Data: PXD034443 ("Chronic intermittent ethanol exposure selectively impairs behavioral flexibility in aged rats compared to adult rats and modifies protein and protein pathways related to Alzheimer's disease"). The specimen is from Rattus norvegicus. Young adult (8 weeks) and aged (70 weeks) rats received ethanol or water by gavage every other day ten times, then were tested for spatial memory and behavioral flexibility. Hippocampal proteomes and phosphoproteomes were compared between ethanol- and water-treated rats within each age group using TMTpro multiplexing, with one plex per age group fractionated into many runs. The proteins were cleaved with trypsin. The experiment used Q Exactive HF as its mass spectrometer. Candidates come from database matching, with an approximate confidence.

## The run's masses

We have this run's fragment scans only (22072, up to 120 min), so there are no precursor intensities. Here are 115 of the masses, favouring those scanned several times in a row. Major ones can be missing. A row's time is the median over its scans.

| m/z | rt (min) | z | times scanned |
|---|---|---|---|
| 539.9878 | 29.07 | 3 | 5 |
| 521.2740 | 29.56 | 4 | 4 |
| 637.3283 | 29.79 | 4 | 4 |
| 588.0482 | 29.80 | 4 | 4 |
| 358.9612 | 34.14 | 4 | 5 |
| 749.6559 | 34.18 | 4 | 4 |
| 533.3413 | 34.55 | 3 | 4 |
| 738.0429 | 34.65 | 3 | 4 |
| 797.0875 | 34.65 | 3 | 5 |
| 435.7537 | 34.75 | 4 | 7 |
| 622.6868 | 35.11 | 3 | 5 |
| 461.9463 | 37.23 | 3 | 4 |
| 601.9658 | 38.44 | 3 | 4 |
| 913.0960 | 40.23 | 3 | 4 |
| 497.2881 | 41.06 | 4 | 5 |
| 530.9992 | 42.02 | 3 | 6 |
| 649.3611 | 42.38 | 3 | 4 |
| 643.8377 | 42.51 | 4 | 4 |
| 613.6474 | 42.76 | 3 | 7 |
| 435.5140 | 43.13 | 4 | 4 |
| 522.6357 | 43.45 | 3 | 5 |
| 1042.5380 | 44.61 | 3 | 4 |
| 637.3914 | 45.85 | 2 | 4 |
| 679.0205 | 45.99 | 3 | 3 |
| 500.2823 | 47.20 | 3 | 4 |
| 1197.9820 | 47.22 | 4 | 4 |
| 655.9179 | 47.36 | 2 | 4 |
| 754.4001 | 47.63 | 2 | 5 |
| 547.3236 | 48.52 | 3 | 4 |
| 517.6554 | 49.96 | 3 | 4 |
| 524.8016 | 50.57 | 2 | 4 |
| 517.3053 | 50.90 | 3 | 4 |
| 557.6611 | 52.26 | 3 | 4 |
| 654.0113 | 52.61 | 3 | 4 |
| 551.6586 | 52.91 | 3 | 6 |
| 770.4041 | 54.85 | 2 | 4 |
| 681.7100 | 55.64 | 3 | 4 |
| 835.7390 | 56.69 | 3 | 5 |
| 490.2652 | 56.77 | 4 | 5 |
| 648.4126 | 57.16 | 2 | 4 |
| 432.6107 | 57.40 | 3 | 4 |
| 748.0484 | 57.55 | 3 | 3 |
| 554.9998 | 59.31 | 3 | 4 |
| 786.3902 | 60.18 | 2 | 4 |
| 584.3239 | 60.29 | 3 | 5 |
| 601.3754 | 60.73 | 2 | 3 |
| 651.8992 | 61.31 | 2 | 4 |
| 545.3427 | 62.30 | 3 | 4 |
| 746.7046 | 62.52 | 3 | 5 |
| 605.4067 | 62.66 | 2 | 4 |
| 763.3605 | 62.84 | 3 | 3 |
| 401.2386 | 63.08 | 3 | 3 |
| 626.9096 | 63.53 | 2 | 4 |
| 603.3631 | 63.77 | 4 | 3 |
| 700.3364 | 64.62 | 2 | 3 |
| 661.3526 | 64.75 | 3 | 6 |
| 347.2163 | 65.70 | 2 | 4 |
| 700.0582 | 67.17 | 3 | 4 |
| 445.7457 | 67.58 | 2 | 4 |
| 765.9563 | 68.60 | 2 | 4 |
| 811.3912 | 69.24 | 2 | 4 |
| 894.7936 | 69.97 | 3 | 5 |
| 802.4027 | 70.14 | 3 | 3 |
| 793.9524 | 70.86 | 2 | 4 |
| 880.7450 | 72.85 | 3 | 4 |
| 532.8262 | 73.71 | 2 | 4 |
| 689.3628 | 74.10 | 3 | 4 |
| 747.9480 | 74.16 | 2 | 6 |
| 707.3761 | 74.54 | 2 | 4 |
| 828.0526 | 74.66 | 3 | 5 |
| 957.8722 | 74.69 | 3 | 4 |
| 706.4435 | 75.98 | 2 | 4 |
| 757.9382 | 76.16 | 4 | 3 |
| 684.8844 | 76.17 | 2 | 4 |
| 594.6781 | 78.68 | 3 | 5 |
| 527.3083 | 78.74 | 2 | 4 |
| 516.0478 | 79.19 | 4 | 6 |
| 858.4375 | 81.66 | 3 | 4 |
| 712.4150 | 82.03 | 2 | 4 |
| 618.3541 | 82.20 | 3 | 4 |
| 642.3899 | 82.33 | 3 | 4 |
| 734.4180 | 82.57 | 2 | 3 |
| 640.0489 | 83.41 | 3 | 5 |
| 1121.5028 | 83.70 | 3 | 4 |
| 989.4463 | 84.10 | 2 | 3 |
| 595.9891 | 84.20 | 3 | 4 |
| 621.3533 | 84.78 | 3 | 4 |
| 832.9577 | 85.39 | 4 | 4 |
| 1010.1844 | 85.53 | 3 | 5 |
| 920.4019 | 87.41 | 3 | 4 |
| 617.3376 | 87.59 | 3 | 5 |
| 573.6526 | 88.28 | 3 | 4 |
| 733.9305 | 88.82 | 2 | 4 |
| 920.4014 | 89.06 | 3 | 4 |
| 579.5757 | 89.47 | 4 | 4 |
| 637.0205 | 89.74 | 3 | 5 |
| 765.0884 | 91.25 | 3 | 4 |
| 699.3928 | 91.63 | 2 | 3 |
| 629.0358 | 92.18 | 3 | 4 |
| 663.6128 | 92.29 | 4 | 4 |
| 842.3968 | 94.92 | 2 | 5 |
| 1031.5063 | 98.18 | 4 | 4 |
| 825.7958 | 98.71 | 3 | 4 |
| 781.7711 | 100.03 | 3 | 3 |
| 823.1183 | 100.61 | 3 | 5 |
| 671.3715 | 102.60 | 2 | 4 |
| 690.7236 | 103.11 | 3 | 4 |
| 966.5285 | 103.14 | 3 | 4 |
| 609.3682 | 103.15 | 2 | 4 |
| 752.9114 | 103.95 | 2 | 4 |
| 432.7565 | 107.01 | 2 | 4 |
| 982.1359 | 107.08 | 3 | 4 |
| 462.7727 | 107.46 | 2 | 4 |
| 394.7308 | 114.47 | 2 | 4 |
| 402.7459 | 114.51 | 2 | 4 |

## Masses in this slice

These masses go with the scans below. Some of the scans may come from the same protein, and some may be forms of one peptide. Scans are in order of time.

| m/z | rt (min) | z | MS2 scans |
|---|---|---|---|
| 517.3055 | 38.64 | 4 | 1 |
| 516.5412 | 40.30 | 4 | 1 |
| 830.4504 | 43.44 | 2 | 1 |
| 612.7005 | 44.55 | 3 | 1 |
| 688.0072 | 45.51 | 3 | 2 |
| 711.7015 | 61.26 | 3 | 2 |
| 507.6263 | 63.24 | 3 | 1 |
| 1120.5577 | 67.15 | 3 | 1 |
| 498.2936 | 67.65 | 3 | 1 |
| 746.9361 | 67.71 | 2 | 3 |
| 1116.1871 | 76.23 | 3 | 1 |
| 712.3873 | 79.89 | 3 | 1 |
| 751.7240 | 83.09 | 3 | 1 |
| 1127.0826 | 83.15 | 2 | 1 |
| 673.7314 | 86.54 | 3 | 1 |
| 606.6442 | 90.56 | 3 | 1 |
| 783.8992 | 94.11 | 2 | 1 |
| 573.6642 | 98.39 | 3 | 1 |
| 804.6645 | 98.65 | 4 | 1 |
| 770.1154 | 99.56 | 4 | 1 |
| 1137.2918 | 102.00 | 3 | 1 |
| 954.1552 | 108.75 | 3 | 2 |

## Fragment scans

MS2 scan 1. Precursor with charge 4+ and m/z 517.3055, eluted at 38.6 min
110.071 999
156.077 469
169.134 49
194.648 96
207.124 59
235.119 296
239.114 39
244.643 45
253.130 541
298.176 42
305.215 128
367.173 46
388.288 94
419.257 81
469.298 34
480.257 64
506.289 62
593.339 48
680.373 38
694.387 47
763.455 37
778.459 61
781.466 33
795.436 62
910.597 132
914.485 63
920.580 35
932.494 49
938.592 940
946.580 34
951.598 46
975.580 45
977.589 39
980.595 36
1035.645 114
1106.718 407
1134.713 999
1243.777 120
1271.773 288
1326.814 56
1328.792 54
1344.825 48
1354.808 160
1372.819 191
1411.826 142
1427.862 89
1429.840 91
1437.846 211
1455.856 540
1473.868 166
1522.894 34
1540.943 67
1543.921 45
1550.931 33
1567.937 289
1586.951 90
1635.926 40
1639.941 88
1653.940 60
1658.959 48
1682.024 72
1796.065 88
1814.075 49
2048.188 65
Interpreted peaks: 110.071 Imm-H, 1134.713 b5, 938.592 b3, 253.130 y2, 1455.856 b8-H2O, 156.077 y1, 1106.718 a5, 235.119 y2-H2O, 1271.773 b6, 1372.819 b7, 1473.868 b8, 1354.808 b7-H2O, 910.597 a3, 305.215 cleaved tag, 1243.777 a6, 1035.645 b4, 1586.951 b9, 1796.065 b11-H2O, 419.257 b1, 1682.024 b10-H2O, 480.257 y4, 914.485 y8-H2O, 506.289 b2, 795.436 y7, 932.494 y8, 1814.075 b11, 593.339 y5, 1344.825 a7, 694.387 y6, 367.173 y3, 239.114 int(HT), 920.580 b3-H2O
Peptide candidates:
* [+304.2071]-NSK[+304.2071]PVHTTILNPH, 99%
Source protein: Calcium/calmodulin-dependent protein kinase type II subunit alpha (Camk2a, P11275)

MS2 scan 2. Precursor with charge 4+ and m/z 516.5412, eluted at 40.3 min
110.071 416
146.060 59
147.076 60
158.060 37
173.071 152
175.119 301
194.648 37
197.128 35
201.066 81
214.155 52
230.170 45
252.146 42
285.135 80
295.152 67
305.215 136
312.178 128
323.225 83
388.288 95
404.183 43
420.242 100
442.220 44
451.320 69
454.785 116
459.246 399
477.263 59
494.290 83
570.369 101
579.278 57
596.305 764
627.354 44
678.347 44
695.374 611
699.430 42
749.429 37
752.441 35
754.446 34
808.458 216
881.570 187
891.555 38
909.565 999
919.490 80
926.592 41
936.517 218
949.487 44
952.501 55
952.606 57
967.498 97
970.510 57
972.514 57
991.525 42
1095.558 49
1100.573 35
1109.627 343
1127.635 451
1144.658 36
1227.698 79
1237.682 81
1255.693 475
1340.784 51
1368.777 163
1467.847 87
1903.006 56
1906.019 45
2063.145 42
Interpreted peaks: 909.565 b3, 596.305 y4, 695.374 y5, 1255.693 b5, 1127.635 b4, 110.071 Imm-H, 459.246 y3, 1109.627 b4-H2O, 175.119 y1, 936.517 y7, 808.458 y6, 881.570 a3, 1368.777 b6, 305.215 cleaved tag, 312.178 y2, 420.242 b1, 1467.847 b7, 1237.682 b5-H2O, 919.490 y7-NH3, 285.135 int(HF), 1227.698 a5, 295.152 y2-NH3, 477.263 b2, 579.278 y4-NH3, 1340.784 a6, 442.220 y3-NH3, 678.347 y5-NH3, 2063.145 precursor, 891.555 b3-H2O
Peptide candidates:
* [+304.2071]-DGK[+304.2071]W[+31.9898]QIVHFHR, 90%
Source protein: Calcium/calmodulin-dependent protein kinase type II subunit alpha (Camk2a, P11275)

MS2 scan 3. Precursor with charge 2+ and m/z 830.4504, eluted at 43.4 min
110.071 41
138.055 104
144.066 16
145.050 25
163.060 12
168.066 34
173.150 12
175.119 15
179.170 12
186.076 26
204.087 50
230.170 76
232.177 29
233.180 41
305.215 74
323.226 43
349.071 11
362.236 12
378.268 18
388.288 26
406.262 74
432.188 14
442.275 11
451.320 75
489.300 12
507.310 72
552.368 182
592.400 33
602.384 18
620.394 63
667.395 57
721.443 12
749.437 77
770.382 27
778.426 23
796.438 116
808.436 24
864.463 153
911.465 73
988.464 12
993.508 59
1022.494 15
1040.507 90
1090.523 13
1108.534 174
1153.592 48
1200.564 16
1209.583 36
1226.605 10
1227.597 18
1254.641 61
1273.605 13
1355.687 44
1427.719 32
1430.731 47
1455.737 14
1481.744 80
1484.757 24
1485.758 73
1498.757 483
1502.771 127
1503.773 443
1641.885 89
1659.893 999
Interpreted peaks: 1659.893 precursor, 552.368 y2, 1108.534 b7, 864.463 b5, 796.438 y4, 1040.507 y6, 749.437 b4, 451.320 y1, 305.215 cleaved tag, 406.262 b1, 911.465 y5, 507.310 b2, 620.394 b3, 1254.641 y8, 993.508 b6, 667.395 y3, 1153.592 y7, 1209.583 b8, 592.400 a3, 778.426 y4-H2O, 378.268 a1, 602.384 b3-H2O, 1022.494 y6-H2O, 1090.523 b7-H2O, 721.443 a4, 489.300 b2-H2O
Peptide candidates:
* [+304.2071]-TTIEDEDTK[+304.2071], 99%
Source protein: Calcium/calmodulin-dependent protein kinase type II subunit alpha (Camk2a, P11275)

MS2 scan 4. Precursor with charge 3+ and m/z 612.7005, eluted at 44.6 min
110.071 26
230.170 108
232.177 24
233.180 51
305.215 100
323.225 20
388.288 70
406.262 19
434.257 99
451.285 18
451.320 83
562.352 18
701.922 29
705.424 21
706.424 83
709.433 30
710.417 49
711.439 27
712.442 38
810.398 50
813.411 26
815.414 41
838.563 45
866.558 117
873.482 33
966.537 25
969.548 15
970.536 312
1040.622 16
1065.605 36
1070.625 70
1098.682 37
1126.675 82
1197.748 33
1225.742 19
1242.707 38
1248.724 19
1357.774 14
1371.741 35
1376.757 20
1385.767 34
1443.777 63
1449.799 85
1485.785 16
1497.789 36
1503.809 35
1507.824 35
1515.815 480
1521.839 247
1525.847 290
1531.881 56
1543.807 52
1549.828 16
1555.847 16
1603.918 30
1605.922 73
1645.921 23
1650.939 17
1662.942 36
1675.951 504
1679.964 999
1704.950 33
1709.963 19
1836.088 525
Interpreted peaks: 1836.088 precursor, 970.536 y5, 866.558 b2, 305.215 cleaved tag, 434.257 b1, 451.320 y1, 1126.675 b4, 710.417 y3, 838.563 a2, 1098.682 a4, 1385.767 b6, 1197.748 a5, 873.482 y4, 701.922 y6(2+), 406.262 a1, 1225.742 b5, 1357.774 a6
Peptide candidates:
* [+304.2071]-EK[+304.2071]PYVC[+57.0215]K[+304.2071], 99%
Source protein: RCG38839 (Zfp709, Q99PJ6)

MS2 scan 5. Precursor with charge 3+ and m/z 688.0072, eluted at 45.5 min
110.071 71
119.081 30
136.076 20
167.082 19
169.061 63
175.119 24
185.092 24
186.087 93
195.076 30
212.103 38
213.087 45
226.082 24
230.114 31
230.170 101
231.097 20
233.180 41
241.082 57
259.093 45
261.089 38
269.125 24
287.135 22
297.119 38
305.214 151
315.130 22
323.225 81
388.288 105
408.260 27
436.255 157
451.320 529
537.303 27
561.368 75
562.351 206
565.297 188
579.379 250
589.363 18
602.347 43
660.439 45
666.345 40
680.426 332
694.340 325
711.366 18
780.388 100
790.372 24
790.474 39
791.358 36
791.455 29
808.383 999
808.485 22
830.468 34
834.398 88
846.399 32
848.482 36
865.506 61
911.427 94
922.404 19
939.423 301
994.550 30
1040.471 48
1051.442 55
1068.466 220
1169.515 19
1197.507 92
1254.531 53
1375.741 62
Interpreted peaks: 808.383 b4, 451.320 y1, 680.426 y3, 694.340 b3, 939.423 b5, 579.379 y2, 1068.466 b6, 562.351 y2-NH3, 565.297 b2, 436.255 b1, 305.214 cleaved tag, 780.388 a4, 911.427 a5, 186.087 int(GQ), 1197.507 b7, 561.368 y2-H2O, 865.506 y5, 241.082 int(EE-H2O), 1051.442 b6-NH3, 1254.531 b8, 1040.471 a6, 259.093 int(EE), 666.345 a3, 790.474 y4-H2O, 297.119 int(EGQ-H2O), 212.103 int(QT-H2O), 261.089 int(ME), 848.482 y5-NH3, 791.358 b4-NH3, 230.114 int(QT), 994.550 y6, 791.455 y4-NH3, 408.260 a1, 537.303 a2, 269.125 int(GQT-H2O), 790.372 b4-H2O, 287.135 int(GQT), 315.130 int(EGQ), 808.485 y4, 231.097 int(EE-CO), 922.404 b5-NH3, 1169.515 a7
Peptide candidates:
* [+304.2071]-MEENMEEGQTQK[+304.2071], 99%
Source protein: Neuronal membrane glycoprotein M6-a (Gpm6a, Q812E9)

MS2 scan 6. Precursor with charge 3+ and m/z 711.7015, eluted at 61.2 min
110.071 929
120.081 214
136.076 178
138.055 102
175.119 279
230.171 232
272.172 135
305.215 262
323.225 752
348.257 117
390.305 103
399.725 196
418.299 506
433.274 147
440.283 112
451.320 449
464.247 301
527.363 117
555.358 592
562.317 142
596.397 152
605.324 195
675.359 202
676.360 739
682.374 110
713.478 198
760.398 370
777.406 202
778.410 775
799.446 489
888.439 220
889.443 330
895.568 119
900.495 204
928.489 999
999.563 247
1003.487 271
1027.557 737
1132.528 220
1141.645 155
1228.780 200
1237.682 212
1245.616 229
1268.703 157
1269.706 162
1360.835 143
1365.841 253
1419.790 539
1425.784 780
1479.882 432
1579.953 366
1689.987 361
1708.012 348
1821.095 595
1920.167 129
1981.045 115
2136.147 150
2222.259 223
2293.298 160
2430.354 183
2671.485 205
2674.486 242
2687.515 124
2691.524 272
Interpreted peaks: 676.360 b3, 175.119 y1, 305.215 cleaved tag, 120.081 Imm-F, 777.406 b4, 675.359 y6, 433.274 b1, 562.317 b2
Peptide candidates:
* [+304.2071]-QENTIIENPDAPQGFR, 90%
Source protein: ARFGEF family member 3 (Arfgef3, A0A8I5ZMK5)

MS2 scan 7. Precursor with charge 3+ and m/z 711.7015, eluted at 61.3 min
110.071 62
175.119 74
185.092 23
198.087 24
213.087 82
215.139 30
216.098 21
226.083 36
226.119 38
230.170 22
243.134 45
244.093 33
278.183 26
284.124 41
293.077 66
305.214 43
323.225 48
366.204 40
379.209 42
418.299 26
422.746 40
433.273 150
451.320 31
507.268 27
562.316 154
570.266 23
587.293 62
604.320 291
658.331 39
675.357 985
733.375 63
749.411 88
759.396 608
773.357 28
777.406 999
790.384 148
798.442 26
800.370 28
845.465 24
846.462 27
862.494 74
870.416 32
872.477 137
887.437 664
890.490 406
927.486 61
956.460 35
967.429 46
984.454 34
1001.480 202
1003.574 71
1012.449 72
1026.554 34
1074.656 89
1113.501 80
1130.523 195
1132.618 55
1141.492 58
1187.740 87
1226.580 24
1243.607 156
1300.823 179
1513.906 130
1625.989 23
The same precursor as scan 6 and at about the same time. The peaks in common include scan 6's b1, b2, b4, y1 and y6.
Interpreted peaks: 777.406 b4, 675.357 y6, 887.437 y8, 759.396 b4-H2O, 890.490 b5, 604.320 y5, 1001.480 y9, 1130.523 y10, 1243.607 y11, 562.316 b2, 433.273 b1, 790.384 y7, 872.477 b5-H2O, 749.411 a4, 213.087 int(PD), 1113.501 y10-NH3, 862.494 a5, 175.119 y1, 1003.574 b6, 587.293 y5-NH3, 1132.618 b7, 243.134 int(IE), 305.214 cleaved tag, 379.209 y3, 284.124 int(PDA), 658.331 y6-NH3, 226.119 int(PQ), 226.083 int(EN-H2O), 984.454 y9-NH3, 244.093 int(EN), 870.416 y8-NH3, 215.139 int(TI), 773.357 y7-NH3, 507.268 y4, 1226.580 y11-NH3, 198.087 int(NT-H2O), 185.092 int(PD-CO), 216.098 int(NT)
Peptide candidates:
* [+304.2071]-QENTIIENPDAPQGFR, 99%
Source protein: ARFGEF family member 3 (Arfgef3, A0A8I5ZMK5)

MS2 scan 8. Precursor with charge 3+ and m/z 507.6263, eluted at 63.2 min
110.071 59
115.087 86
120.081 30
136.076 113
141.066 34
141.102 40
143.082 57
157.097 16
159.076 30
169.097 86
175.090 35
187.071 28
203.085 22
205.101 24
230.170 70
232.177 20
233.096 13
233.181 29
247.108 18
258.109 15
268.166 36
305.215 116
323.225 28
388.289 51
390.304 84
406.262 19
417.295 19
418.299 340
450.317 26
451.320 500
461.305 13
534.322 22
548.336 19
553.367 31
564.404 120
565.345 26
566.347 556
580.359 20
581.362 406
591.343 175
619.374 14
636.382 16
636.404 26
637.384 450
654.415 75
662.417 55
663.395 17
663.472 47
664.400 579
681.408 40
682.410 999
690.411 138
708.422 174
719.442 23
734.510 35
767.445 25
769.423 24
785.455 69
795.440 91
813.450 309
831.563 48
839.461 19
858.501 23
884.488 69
Interpreted peaks: 682.410 b3, 664.400 b3-H2O, 566.347 y2, 451.320 y1, 637.384 y3, 581.362 b2, 418.299 b1, 813.450 b4, 708.422 y4, 690.411 y4-H2O, 305.215 cleaved tag, 136.076 Imm-Y, 795.440 b4-H2O, 115.087 int(AA-CO), 390.304 a1, 654.415 a3, 884.488 b5, 785.455 a4, 143.082 int(AA), 175.090 int(MA-CO), 553.367 a2, 159.076 int(AD-CO), 187.071 int(AD), 205.101 int(TM-CO), 203.085 int(MA), 548.336 y2-H2O, 839.461 y5, 258.109 int(AAD), 619.374 y3-H2O, 233.096 int(TM)
Peptide candidates:
* [+304.2071]-IYTMAADK[+304.2071], 99%
Source protein: ARFGEF family member 3 (Arfgef3, A0A8I5ZMK5)

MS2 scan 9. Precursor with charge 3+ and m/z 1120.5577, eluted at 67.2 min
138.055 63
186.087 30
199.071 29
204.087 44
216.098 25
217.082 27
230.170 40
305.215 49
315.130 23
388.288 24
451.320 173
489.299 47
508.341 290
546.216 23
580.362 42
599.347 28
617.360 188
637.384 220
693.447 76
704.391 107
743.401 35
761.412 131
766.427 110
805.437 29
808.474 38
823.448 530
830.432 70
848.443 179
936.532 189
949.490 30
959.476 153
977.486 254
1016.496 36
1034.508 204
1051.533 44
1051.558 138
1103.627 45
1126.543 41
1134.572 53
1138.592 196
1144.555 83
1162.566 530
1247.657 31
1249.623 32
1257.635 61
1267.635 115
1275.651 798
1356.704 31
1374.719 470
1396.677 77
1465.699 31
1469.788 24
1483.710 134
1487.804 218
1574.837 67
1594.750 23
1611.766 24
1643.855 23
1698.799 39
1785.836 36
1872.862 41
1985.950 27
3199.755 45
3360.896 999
Interpreted peaks: 1275.651 b10, 823.448 y5, 1162.566 b9, 1374.719 b11, 508.341 y2, 977.486 b7, 637.384 y3, 1487.804 b12, 1034.508 b8, 1138.592 y8, 936.532 y6, 617.360 b3, 848.443 b6, 451.320 y1, 959.476 b7-H2O, 1051.558 y7, 1483.710 y11, 761.412 b5, 1267.635 y9, 766.427 y4, 704.391 b4, 1144.555 b9-H2O, 1396.677 y10, 830.432 b6-H2O, 1574.837 b13, 1257.635 b10-H2O, 1134.572 a9, 305.215 cleaved tag, 489.299 b2, 1872.862 y15, 1698.799 y13, 1785.836 y14, 1016.496 b8-H2O, 743.401 b5-H2O, 1249.623 y9-H2O, 1356.704 b11-H2O, 1465.699 y11-H2O, 1247.657 a10, 949.490 a7, 186.087 int(GQ), 199.071 int(SE-H2O), 805.437 y5-H2O, 599.347 b3-H2O, 217.082 int(SE), 1985.950 y16, 216.098 int(SQ), 1611.766 y12, 1469.788 b12-H2O, 1594.750 y12-NH3, 315.130 int(EGQ), 1643.855 b14-H2O
Peptide candidates:
* [+304.2071]-PSQSGSEGQLVLSSSQSEESDLGEEGK[+304.2071], 65%
* [+304.2071]-SPQSGSEGQLVLSSSQSEESDLGEEGK[+304.2071], 35%
The order of two neighbouring residues is in doubt.
Source protein: Adaptor protein, phosphotyrosine interacting with PH domain and leucine zipper 1 (Appl1, A0ABK0M7T7), if the peptide is right

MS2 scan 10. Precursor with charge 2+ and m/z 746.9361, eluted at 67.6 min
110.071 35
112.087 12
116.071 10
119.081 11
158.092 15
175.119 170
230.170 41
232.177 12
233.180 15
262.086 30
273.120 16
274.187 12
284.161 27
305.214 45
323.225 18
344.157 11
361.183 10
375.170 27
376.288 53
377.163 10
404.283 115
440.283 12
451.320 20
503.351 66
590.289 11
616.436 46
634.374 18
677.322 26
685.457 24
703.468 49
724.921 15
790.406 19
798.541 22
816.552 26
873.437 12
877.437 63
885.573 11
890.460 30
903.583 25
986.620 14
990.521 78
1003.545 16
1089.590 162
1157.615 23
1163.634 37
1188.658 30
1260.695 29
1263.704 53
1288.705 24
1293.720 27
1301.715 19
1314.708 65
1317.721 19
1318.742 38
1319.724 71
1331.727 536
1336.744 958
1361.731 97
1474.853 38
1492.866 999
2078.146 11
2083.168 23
Interpreted peaks: 1492.866 precursor, 175.119 y1, 1089.590 y10, 404.283 b1, 990.521 y9, 503.351 b2, 877.437 y8, 376.288 a1, 703.468 b4, 616.436 b3, 305.214 cleaved tag, 1318.742 b10, 677.322 y6, 816.552 b5, 903.583 b6, 685.457 b4-H2O, 798.541 b5-H2O, 790.406 y7, 273.120 y2-NH3, 158.092 y1-NH3, 986.620 b7-H2O, 112.087 Imm-R-NH3, 885.573 b6-H2O, 590.289 y5, 344.157 y3-NH3, 361.183 y3
Peptide candidates:
* [+304.2071]-VVLSLSTQADR, 99%
Source protein: ARFGEF family member 3 (Arfgef3, A0A8I5ZMK5)

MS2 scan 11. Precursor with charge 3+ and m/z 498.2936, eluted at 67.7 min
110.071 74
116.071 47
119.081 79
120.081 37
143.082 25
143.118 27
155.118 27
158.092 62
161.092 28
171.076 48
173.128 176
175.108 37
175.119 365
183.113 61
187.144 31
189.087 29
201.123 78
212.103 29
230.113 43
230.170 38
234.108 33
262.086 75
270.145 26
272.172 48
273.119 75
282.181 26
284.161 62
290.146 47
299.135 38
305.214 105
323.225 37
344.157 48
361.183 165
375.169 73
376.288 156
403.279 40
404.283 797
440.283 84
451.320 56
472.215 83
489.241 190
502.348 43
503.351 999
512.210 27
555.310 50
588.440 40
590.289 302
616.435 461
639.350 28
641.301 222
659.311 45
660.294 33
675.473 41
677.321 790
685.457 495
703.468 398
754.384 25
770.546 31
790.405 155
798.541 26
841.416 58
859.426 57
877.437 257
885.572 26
Same neutral mass as scan 10, in a different charge state and at about the same time. Recurring here: scan 10's b3, b4, y1, y3, y5, y6, y7 and y8.
Interpreted peaks: 503.351 b2, 404.283 b1, 677.321 y6, 685.457 b4-H2O, 616.435 b3, 703.468 b4, 175.119 y1, 590.289 y5, 877.437 y8, 489.241 y4, 173.128 int(LS-CO), 361.183 y3, 376.288 a1, 790.405 y7, 305.214 cleaved tag, 472.215 y4-NH3, 201.123 int(LS), 273.119 y2-NH3, 158.092 y1-NH3, 183.113 int(LS-H2O), 859.426 y8-H2O, 344.157 y3-NH3, 171.076 int(ST-H2O), 290.146 y2, 659.311 y6-H2O, 230.113 int(TQ), 675.473 a4, 588.440 a3, 660.294 y6-NH3, 212.103 int(TQ-H2O), 189.087 int(ST), 161.092 int(ST-CO), 885.572 b6-H2O, 798.541 b5-H2O
Peptide candidates:
* [+304.2071]-VVLSLSTQADR, 99%
Source protein: ARFGEF family member 3 (Arfgef3, A0A8I5ZMK5)

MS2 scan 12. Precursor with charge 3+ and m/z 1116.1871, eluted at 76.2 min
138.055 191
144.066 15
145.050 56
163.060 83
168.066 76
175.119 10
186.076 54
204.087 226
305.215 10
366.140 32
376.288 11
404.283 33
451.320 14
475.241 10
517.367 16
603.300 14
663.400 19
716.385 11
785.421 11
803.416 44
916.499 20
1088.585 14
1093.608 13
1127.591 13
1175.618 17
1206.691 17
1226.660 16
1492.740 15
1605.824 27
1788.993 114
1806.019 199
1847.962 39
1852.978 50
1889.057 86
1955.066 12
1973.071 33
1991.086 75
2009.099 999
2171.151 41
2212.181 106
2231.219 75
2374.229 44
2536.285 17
Interpreted peaks: 2009.099 Y1, 204.087 oxonium HexNAc, 1806.019 Y0, 138.055 oxonium HexNAc fragment, 2212.181 Y2, 168.066 oxonium HexNAc-2H2O, 186.076 oxonium HexNAc-H2O, 803.416 y6, 2374.229 Y3, 404.283 b1, 366.140 oxonium HexHexNAc, 916.499 y7, 1175.618 y10, 2536.285 Y4, 517.367 b2, 144.066 oxonium HexNAc fragment, 1088.585 y9, 603.300 y4, 716.385 y5, 376.288 a1, 305.215 cleaved tag, 475.241 y3, 175.119 y1
Peptide candidates:
* [+304.2071]-VLN[+1540.5285]STAISLQWNR, 90%
Source protein: Neurofascin (Nfasc, A6IC59)

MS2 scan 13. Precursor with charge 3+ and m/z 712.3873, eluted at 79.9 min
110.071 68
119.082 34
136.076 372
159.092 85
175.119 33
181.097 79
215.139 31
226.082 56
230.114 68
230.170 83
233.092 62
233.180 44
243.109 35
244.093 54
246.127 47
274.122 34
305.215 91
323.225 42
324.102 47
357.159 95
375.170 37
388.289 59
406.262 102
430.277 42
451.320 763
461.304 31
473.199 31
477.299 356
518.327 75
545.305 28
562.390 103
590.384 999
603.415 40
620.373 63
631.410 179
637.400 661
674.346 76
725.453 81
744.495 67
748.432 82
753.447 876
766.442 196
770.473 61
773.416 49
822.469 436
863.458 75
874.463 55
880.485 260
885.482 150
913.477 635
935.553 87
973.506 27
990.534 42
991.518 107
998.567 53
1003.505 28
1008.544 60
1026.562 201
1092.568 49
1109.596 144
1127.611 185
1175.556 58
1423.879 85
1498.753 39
Interpreted peaks: 590.384 b3, 753.447 b4, 451.320 y1, 637.400 y2, 913.477 b5, 136.076 Imm-Y, 477.299 b2, 880.485 y4, 1026.562 b6, 766.442 y3, 1127.611 b7, 885.482 a5, 1109.596 y6, 991.518 y5-NH3, 562.390 a3, 406.262 b1, 357.159 int(C[+57.0215]LT-H2O), 305.215 cleaved tag, 159.092 Imm-W, 748.432 y3-H2O, 725.453 a4, 863.458 y4-NH3, 230.114 int(TQ), 620.373 y2-NH3, 1008.544 y5, 226.082 int(NE-H2O), 244.093 int(NE), 998.567 a6, 1092.568 y6-NH3, 324.102 int(YC[+57.0215]), 246.127 int(C[+57.0215]L-CO), 990.534 y5-H2O, 1498.753 b10, 375.170 int(C[+57.0215]LT), 243.109 int(QN), 274.122 int(C[+57.0215]L), 473.199 int(TQNE), 215.139 int(LT)
Peptide candidates:
* [+304.2071]-TAIYC[+57.0215]LTQNEWK[+304.2071], 99%
Source protein: DCN1-like protein (Dcun1d2, A0A0U1RRP2)

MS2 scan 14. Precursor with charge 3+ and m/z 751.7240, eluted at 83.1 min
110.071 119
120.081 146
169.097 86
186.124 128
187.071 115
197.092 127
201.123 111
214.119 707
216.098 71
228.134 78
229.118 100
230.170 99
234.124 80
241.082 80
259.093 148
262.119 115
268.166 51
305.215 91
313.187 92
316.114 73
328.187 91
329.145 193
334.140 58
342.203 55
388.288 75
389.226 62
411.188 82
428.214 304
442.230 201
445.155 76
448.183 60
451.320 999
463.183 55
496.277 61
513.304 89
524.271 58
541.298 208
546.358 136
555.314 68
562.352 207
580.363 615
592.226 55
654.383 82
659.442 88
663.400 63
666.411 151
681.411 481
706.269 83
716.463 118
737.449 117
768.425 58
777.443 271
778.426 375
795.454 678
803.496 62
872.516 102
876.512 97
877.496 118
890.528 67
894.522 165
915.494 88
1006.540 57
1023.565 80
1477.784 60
Interpreted peaks: 451.320 y1, 214.119 b2, 795.454 y4, 580.363 y2, 681.411 y3, 778.426 y4-NH3, 428.214 b4, 777.443 y4-H2O, 541.298 b5, 562.352 y2-H2O, 442.230 int(NVDI), 329.145 int(NVD), 894.522 y5, 259.093 int(EE), 120.081 Imm-F, 186.124 a2, 197.092 b2-NH3, 877.496 y5-NH3, 262.119 int(NF), 187.071 int(GE), 201.123 int(DI-CO), 229.118 int(DI), 876.512 y5-H2O, 313.187 b3, 305.215 cleaved tag, 328.187 int(VDI), 513.304 a5, 915.494 b8, 654.383 b6, 411.188 b4-NH3, 234.124 int(NF-CO), 1023.565 y6, 241.082 int(EE-H2O), 228.134 int(IN), 445.155 int(GEEE), 316.114 int(GEE), 216.098 int(NT), 663.400 y3-H2O, 389.226 y4-H2O(2+), 448.183 int(NFGE), 768.425 b7, 334.140 int(FGE), 524.271 b5-NH3, 1006.540 y6-NH3, 342.203 int(DII), 463.183 int(FGEE)
Peptide candidates:
* VNVDIINFGEEEVNTEK[+304.2071], 99%
Source protein: 26S proteasome non-ATPase regulatory subunit 4 (Psmd4, A6K2U1)

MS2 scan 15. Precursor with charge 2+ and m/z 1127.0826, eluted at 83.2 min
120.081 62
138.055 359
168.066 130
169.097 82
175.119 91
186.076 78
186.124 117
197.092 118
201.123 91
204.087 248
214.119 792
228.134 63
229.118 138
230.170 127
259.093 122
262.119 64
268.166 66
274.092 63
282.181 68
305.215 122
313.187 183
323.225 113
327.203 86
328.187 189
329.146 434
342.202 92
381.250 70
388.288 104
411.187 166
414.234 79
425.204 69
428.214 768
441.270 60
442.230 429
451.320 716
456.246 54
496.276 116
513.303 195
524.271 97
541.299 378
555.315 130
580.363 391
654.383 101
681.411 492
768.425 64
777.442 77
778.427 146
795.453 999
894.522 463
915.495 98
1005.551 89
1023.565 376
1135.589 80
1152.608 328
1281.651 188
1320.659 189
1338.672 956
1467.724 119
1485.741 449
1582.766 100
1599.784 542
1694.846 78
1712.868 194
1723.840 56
The same neutral mass as scan 14, at another charge and at about the same time. Shared peaks include that scan's b7, b8, y1, y2, y3, y4, y5 and y6.
Interpreted peaks: 795.453 y4, 1338.672 y9, 214.119 b2, 428.214 b4, 451.320 y1, 1599.784 y11, 681.411 y3, 894.522 y5, 1485.741 y10, 329.146 int(NVD), 442.230 int(NVDI), 580.363 y2, 541.299 b5, 1023.565 y6, 1152.608 y7, 513.303 a5, 1712.868 y12, 328.187 int(VDI), 1320.659 y9-H2O, 1281.651 y8, 313.187 b3, 411.187 b4-NH3, 778.427 y4-NH3, 229.118 int(DI), 259.093 int(EE), 305.215 cleaved tag, 1467.724 y10-H2O, 197.092 b2-NH3, 186.124 a2, 654.383 b6, 1582.766 y11-NH3, 915.495 b8, 524.271 b5-NH3, 342.202 int(DII), 201.123 int(DI-CO), 1005.551 y6-H2O, 1135.589 y7-NH3, 1694.846 y12-H2O, 777.442 y4-H2O, 262.119 int(NF), 768.425 b7, 228.134 int(IN), 120.081 Imm-F, 441.270 int(VDII), 456.246 int(DIIN)
Peptide candidates:
* VNVDIINFGEEEVNTEK[+304.2071], 99%
Source protein: 26S proteasome non-ATPase regulatory subunit 4 (Psmd4, A6K2U1)

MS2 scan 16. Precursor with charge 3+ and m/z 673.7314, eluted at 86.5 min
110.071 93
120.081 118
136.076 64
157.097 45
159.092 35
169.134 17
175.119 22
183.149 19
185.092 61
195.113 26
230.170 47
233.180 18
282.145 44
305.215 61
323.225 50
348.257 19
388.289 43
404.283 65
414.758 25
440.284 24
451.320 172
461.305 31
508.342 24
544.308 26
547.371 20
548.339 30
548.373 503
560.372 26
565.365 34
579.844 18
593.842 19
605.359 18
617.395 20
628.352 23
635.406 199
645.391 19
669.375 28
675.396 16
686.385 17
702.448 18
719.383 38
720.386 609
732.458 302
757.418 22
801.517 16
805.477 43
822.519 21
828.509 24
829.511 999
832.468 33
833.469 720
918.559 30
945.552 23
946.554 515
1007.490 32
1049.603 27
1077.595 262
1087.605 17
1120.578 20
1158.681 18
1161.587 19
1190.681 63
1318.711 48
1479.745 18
Interpreted peaks: 829.511 y5, 833.469 b6, 720.386 b5, 946.554 b7, 548.373 y2, 732.458 y4, 1077.595 b8, 635.406 y3, 451.320 y1, 404.283 b1, 1190.681 b9, 305.215 cleaved tag, 185.092 int(PS), 157.097 int(PS-CO), 282.145 int(PPS), 805.477 a6, 461.305 b2, 918.559 a7, 548.339 b3, 1049.603 a8, 195.113 int(PP), 617.395 y3-H2O, 605.359 b4
Peptide candidates:
* [+304.2071]-VGSGDILMLPPSPK[+304.2071], 99%
Source protein: ARFGEF family member 3 (Arfgef3, A0A8I5ZMK5)

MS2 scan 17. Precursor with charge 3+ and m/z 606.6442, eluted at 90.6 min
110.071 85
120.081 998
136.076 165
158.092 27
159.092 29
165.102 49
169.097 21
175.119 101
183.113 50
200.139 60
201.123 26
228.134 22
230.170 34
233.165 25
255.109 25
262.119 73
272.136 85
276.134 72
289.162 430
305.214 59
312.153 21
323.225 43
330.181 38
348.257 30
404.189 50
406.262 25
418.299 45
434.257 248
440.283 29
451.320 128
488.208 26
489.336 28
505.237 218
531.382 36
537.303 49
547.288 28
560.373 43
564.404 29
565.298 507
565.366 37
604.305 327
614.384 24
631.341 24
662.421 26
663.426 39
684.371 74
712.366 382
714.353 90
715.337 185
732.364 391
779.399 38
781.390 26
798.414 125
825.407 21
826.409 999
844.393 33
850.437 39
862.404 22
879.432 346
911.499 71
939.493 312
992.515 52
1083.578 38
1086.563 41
Interpreted peaks: 826.409 b4, 120.081 Imm-F, 565.298 b2, 289.162 y2, 732.364 y6, 712.366 b3, 879.432 y7, 604.305 y5, 939.493 b5, 434.257 b1, 505.237 y4, 715.337 y6-NH3, 798.414 a4, 175.119 y1, 714.353 y6-H2O, 272.136 y2-NH3, 684.371 a3, 262.119 int(FN), 276.134 int(FQ), 911.499 a5, 200.139 int(NL-CO), 305.214 cleaved tag, 992.515 y8, 183.113 int(VT-H2O), 404.189 y3, 537.303 a2, 1086.563 b6, 547.288 b2-H2O, 158.092 y1-NH3, 201.123 int(VT), 488.208 y4-NH3, 406.262 a1, 862.404 y7-NH3, 228.134 int(NL)
Peptide candidates:
* [+304.2071]-EMFNLFQVTDNR, 99%
Source protein: Death-inducer obliterator 1 (Dido1, A0A8I5ZXE0)

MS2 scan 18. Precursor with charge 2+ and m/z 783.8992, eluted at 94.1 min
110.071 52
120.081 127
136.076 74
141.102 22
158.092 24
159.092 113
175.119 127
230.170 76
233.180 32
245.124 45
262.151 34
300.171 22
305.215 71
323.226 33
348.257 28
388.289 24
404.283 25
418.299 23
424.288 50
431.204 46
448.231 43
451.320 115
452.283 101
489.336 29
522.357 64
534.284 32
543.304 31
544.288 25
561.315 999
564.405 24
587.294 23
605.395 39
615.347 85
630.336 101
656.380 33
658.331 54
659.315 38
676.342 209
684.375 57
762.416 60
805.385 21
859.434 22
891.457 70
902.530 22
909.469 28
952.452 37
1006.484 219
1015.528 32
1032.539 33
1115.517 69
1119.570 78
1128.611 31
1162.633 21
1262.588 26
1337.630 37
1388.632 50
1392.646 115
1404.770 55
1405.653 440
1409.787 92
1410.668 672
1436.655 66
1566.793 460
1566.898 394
Interpreted peaks: 561.315 y4, 1566.793 precursor, 1006.484 b5, 676.342 y5, 120.081 Imm-F, 175.119 y1, 159.092 Imm-W, 452.283 b1, 615.347 b2, 1119.570 b6, 136.076 Imm-Y, 305.215 cleaved tag, 891.457 b4, 1115.517 y8, 762.416 b3, 658.331 y5-H2O, 424.288 a1, 431.204 y3-NH3, 245.124 y2-NH3, 448.231 y3, 659.315 y5-NH3, 952.452 y7, 262.151 y2, 543.304 y4-H2O, 544.288 y4-NH3, 158.092 y1-NH3, 300.171 int(LW), 805.385 y6
Peptide candidates:
* [+304.2071]-FYFEN[+0.9840]LWSR, 99%
Source protein: Calcium/calmodulin-dependent protein kinase type II subunit alpha (Camk2a, P11275)

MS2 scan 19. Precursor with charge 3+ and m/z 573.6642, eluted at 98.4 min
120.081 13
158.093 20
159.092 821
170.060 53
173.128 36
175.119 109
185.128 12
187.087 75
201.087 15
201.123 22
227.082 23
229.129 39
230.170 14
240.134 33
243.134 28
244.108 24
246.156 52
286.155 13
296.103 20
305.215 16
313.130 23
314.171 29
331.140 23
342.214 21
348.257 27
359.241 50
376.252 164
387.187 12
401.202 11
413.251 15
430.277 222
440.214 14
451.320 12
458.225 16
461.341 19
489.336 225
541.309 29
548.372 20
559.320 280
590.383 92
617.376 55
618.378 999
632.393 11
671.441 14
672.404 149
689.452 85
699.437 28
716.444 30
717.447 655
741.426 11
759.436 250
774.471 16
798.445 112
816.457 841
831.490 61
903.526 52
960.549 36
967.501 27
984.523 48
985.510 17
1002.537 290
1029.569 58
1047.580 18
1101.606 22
Interpreted peaks: 618.378 b3, 816.457 y8, 159.092 Imm-W, 717.447 b4, 1002.537 y9, 559.320 y5, 759.436 y7, 489.336 b2, 430.277 y4, 376.252 b1, 672.404 y6, 798.445 y8-H2O, 175.119 y1, 590.383 a3, 689.452 a4, 1029.569 b7-H2O, 246.156 y2, 903.526 b5, 359.241 y3, 984.523 y9-H2O, 229.129 y2-NH3, 173.128 int(SL-CO), 960.549 b6, 314.171 int(LEA), 541.309 y5-H2O, 243.134 int(LE), 699.437 b4-H2O, 348.257 a1, 244.108 int(WG), 313.130 int(WGS-H2O), 331.140 int(WGS), 1101.606 y10, 201.123 int(SL), 342.214 y3-NH3, 158.093 y1-NH3, 461.341 a2, 1047.580 b7, 985.510 y9-NH3, 305.215 cleaved tag, 201.087 int(EA), 413.251 y4-NH3, 286.155 int(VW), 185.128 int(AL), 387.187 int(GSLE), 741.426 y7-H2O, 401.202 int(SLEA)
Peptide candidates:
* [+304.2071]-ALEVWGSLEALAR, 99%
Source protein: Proton-coupled zinc antiporter SLC30A9, mitochondrial (Slc30a9, A0A8I5ZUD8)

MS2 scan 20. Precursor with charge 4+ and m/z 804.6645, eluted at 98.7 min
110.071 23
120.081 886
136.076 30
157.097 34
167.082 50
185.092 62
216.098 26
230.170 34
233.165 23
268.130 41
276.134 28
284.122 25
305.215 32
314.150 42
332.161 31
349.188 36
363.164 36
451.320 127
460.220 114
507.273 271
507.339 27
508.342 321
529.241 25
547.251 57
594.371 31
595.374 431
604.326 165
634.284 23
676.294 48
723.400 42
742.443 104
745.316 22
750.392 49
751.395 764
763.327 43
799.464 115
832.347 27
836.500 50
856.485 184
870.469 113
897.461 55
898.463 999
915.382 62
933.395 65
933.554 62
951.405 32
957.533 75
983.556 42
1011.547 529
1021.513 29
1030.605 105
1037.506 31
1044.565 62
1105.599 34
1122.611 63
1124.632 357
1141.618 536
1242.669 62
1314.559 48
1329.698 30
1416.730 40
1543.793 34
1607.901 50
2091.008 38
Interpreted peaks: 898.463 b5, 120.081 Imm-F, 751.395 b4, 1141.618 y9, 1011.547 b6, 595.374 y3, 1124.632 b7, 508.342 y2, 507.273 b2, 856.485 y6, 604.326 b3, 451.320 y1, 799.464 y5, 460.220 int(PSFQ), 870.469 a5, 742.443 y4, 957.533 y7, 1242.669 y10, 185.092 int(PS), 1044.565 y8, 547.251 int(PSFQS), 167.082 int(PS-H2O), 676.294 int(PSFQSE), 314.150 int(PSF-H2O), 723.400 a4, 983.556 a6, 1416.730 y12, 363.164 int(SFQ), 157.097 int(PS-CO), 305.215 cleaved tag, 1037.506 y18-H2O(2+), 332.161 int(PSF), 1329.698 y11, 276.134 int(FQ), 216.098 int(QS)
Peptide candidates:
* [+304.2071]-SDPFFILPSFQSESSTPSTGGFSGK[+304.2071], 99%
Source protein: ARFGEF family member 3 (Arfgef3, A0A8I5ZMK5)

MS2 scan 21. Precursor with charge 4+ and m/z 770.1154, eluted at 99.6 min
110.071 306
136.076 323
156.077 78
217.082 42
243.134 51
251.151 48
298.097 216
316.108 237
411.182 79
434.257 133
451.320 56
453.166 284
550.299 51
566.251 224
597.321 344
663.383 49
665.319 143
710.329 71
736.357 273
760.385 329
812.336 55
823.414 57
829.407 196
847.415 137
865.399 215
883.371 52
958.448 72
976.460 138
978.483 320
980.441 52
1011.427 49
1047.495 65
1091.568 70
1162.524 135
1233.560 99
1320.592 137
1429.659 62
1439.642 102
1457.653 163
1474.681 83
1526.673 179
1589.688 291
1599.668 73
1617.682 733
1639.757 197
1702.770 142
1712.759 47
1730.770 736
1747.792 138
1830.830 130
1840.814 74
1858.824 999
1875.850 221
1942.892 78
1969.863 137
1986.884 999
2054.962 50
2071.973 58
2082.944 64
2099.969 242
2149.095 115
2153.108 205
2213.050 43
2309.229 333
Interpreted peaks: 1858.824 b13, 1986.884 b14, 1730.770 b12, 1617.682 b11, 597.321 b2, 760.385 b3, 136.076 Imm-Y, 978.483 y8, 110.071 Imm-H, 1589.688 a11, 453.166 y3, 736.357 y6, 2099.969 b15, 316.108 y2, 566.251 y4, 298.097 y2-H2O, 865.399 y7, 829.407 b4-H2O, 1457.653 b10, 665.319 y5, 1702.770 a12, 976.460 b5, 1320.592 b9, 1969.863 b14-NH3, 847.415 b4, 1162.524 b7, 434.257 b1, 1830.830 a13, 1439.642 b10-H2O, 1233.560 b8, 411.182 int(HC[+57.0215]I), 156.077 y1, 1840.814 b13-H2O, 1599.668 b11-H2O, 1091.568 y9, 1047.495 b6, 2082.944 b15-NH3, 1429.659 a10, 2071.973 a15, 243.134 int(LE), 251.151 int(LH), 1712.759 b12-H2O, 2213.050 b16, 217.082 int(SE)
Peptide candidates:
* [+304.2071]-EYYSEADASHC[+57.0215]IQQILEAVLHC[+57.0215]H, 99%
Source protein: Calcium/calmodulin-dependent protein kinase type II subunit alpha (Camk2a, P11275) (or a close relative)

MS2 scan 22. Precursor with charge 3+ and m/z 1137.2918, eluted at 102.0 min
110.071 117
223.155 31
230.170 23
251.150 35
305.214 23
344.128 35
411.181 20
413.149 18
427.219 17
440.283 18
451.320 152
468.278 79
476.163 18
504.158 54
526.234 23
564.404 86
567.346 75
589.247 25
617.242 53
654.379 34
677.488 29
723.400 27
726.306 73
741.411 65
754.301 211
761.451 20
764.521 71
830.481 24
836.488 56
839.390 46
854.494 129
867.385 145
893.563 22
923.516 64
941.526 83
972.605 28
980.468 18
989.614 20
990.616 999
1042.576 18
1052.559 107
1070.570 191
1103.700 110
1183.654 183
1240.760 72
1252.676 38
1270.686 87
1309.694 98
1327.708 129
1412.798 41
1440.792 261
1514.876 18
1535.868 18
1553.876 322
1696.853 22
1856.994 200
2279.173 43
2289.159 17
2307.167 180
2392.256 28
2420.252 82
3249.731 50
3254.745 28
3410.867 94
Interpreted peaks: 990.616 y6, 1553.876 b12, 1440.792 b11, 754.301 int(PMDC[+57.0215]IH), 1856.994 y13, 1070.570 b7, 1183.654 b8, 2307.167 b18, 451.320 y1, 854.494 b5, 1327.708 b10, 110.071 Imm-H, 1103.700 y7, 1052.559 b7-H2O, 1309.694 b10-H2O, 1270.686 b9, 564.404 y2, 941.526 b6, 2420.252 b19, 468.278 b1, 567.346 b2, 1240.760 y8, 764.521 y4, 741.411 b4, 923.516 b6-H2O, 836.488 b5-H2O, 504.158 int(PMDC[+57.0215]), 617.242 int(PMDC[+57.0215]I), 2279.173 a18, 1412.798 a11, 1252.676 b9-H2O, 251.150 int(IH), 344.128 int(PMD), 654.379 b3, 223.155 int(IH-CO), 677.488 y3, 972.605 y6-H2O, 2392.256 a19, 723.400 b4-H2O, 305.214 cleaved tag, 893.563 y5, 411.181 int(C[+57.0215]IH), 1535.868 b12-H2O, 440.283 a1, 1042.576 a7, 2289.159 b18-H2O, 427.219 int(IPES)
Peptide candidates:
* [+304.2071]-YVSSLSELSGLIPMDC[+57.0215]IHIPESIIK[+304.2071], 99%
Source protein: Protein prune homolog 2 (Prune2, Q5BJR4)

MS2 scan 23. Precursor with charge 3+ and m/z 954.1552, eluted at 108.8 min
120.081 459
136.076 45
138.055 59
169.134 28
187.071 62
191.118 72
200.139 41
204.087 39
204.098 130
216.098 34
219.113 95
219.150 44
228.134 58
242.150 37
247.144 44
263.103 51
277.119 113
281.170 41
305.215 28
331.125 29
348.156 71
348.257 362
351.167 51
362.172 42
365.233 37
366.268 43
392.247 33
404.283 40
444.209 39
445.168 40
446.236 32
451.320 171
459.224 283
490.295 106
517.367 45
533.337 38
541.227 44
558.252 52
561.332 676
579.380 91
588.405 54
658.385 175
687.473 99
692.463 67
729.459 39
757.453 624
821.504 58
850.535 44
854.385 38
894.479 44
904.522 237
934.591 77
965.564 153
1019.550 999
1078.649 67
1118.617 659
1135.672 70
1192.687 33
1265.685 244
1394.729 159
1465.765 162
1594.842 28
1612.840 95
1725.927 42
Interpreted peaks: 1019.550 b7, 561.332 b3, 1118.617 b8, 757.453 b5, 120.081 Imm-F, 459.224 int(PVFD), 1265.685 b9, 904.522 b6, 658.385 b4, 1465.765 b11, 1394.729 b10, 204.098 y2, 277.119 int(FE), 490.295 b2, 219.113 int(AF), 1612.840 b12, 191.118 int(AF-CO), 348.156 int(FEA), 187.071 y2-NH3, 228.134 int(LN), 351.167 y3, 263.103 int(FD), 219.150 int(VF-CO), 247.144 int(VF), 362.172 int(VFD), 1725.927 b13, 200.139 int(LN-CO), 445.168 int(NTDN), 444.209 int(LNTD), 729.459 a5, 533.337 a3, 242.150 int(IQ), 216.098 int(NT), 331.125 int(NTD), 305.215 cleaved tag
Peptide candidates:
* [+304.2071]-GQAPVFDVFEAFLNTDNIQVFAN, 99%
Source protein: ARFGEF family member 3 (Arfgef3, A0A8I5ZMK5)

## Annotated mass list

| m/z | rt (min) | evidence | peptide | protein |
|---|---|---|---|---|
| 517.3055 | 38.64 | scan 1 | [+304.2071]-NSK[+304.2071]PVHTTILNPH | Camk2a |
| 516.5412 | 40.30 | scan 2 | [+304.2071]-DGK[+304.2071]W[+31.9898]QIVHFHR | Camk2a |
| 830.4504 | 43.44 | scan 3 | [+304.2071]-TTIEDEDTK[+304.2071] | Camk2a |
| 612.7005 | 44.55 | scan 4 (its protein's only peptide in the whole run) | [+304.2071]-EK[+304.2071]PYVC[+57.0215]K[+304.2071] | Zfp709 (rests on one peptide) |
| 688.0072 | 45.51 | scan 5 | [+304.2071]-MEENMEEGQTQK[+304.2071] | Gpm6a |
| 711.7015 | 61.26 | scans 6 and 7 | [+304.2071]-QENTIIENPDAPQGFR | Arfgef3 |
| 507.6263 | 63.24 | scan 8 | [+304.2071]-IYTMAADK[+304.2071] | Arfgef3 |
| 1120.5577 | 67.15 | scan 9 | [+304.2071]-PSQSGSEGQLVLSSSQSEESDLGEEGK[+304.2071] (uncertain) | Appl1, if the peptide is right |
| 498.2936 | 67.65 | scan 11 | [+304.2071]-VVLSLSTQADR | Arfgef3 |
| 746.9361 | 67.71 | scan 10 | [+304.2071]-VVLSLSTQADR | Arfgef3 |
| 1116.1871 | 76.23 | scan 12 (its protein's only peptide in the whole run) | [+304.2071]-VLN[+1540.5285]STAISLQWNR | Nfasc (rests on one peptide) |
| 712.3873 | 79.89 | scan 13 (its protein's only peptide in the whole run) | [+304.2071]-TAIYC[+57.0215]LTQNEWK[+304.2071] | Dcun1d2 (rests on one peptide) |
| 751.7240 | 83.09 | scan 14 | VNVDIINFGEEEVNTEK[+304.2071] | Psmd4 |
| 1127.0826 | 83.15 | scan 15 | VNVDIINFGEEEVNTEK[+304.2071] | Psmd4 |
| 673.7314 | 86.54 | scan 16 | [+304.2071]-VGSGDILMLPPSPK[+304.2071] | Arfgef3 |
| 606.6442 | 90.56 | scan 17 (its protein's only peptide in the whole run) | [+304.2071]-EMFNLFQVTDNR | Dido1 (rests on one peptide) |
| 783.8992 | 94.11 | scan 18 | [+304.2071]-FYFEN[+0.9840]LWSR | Camk2a |
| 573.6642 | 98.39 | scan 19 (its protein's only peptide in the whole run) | [+304.2071]-ALEVWGSLEALAR | Slc30a9 (rests on one peptide) |
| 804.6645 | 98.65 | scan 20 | [+304.2071]-SDPFFILPSFQSESSTPSTGGFSGK[+304.2071] | Arfgef3 |
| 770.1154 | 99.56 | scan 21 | [+304.2071]-EYYSEADASHC[+57.0215]IQQILEAVLHC[+57.0215]H | Camk2a (or a close relative) |
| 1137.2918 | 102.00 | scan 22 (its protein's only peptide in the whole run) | [+304.2071]-YVSSLSELSGLIPMDC[+57.0215]IHIPESIIK[+304.2071] | Prune2 (rests on one peptide) |
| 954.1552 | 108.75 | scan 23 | [+304.2071]-GQAPVFDVFEAFLNTDNIQVFAN | Arfgef3 |

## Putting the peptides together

- Scans 1, 2, 3, 18 and 21: 5 peptides of Calcium/calmodulin-dependent protein kinase type II subunit alpha (Camk2a, P11275). These scans cover residues 105-127, 336-344, 397-418 and 459-469 of its 478 residues. 1 of the peptides could also come from a close relative.
- Scans 6, 7, 8, 10, 11, 16, 20 and 23: 6 peptides of ARFGEF family member 3 (Arfgef3, A0A8I5ZMK5). These scans cover residues 178-193, 1109-1119, 1323-1345, 1930-1954, 1974-1987 and 2007-2014 of its 2171 residues.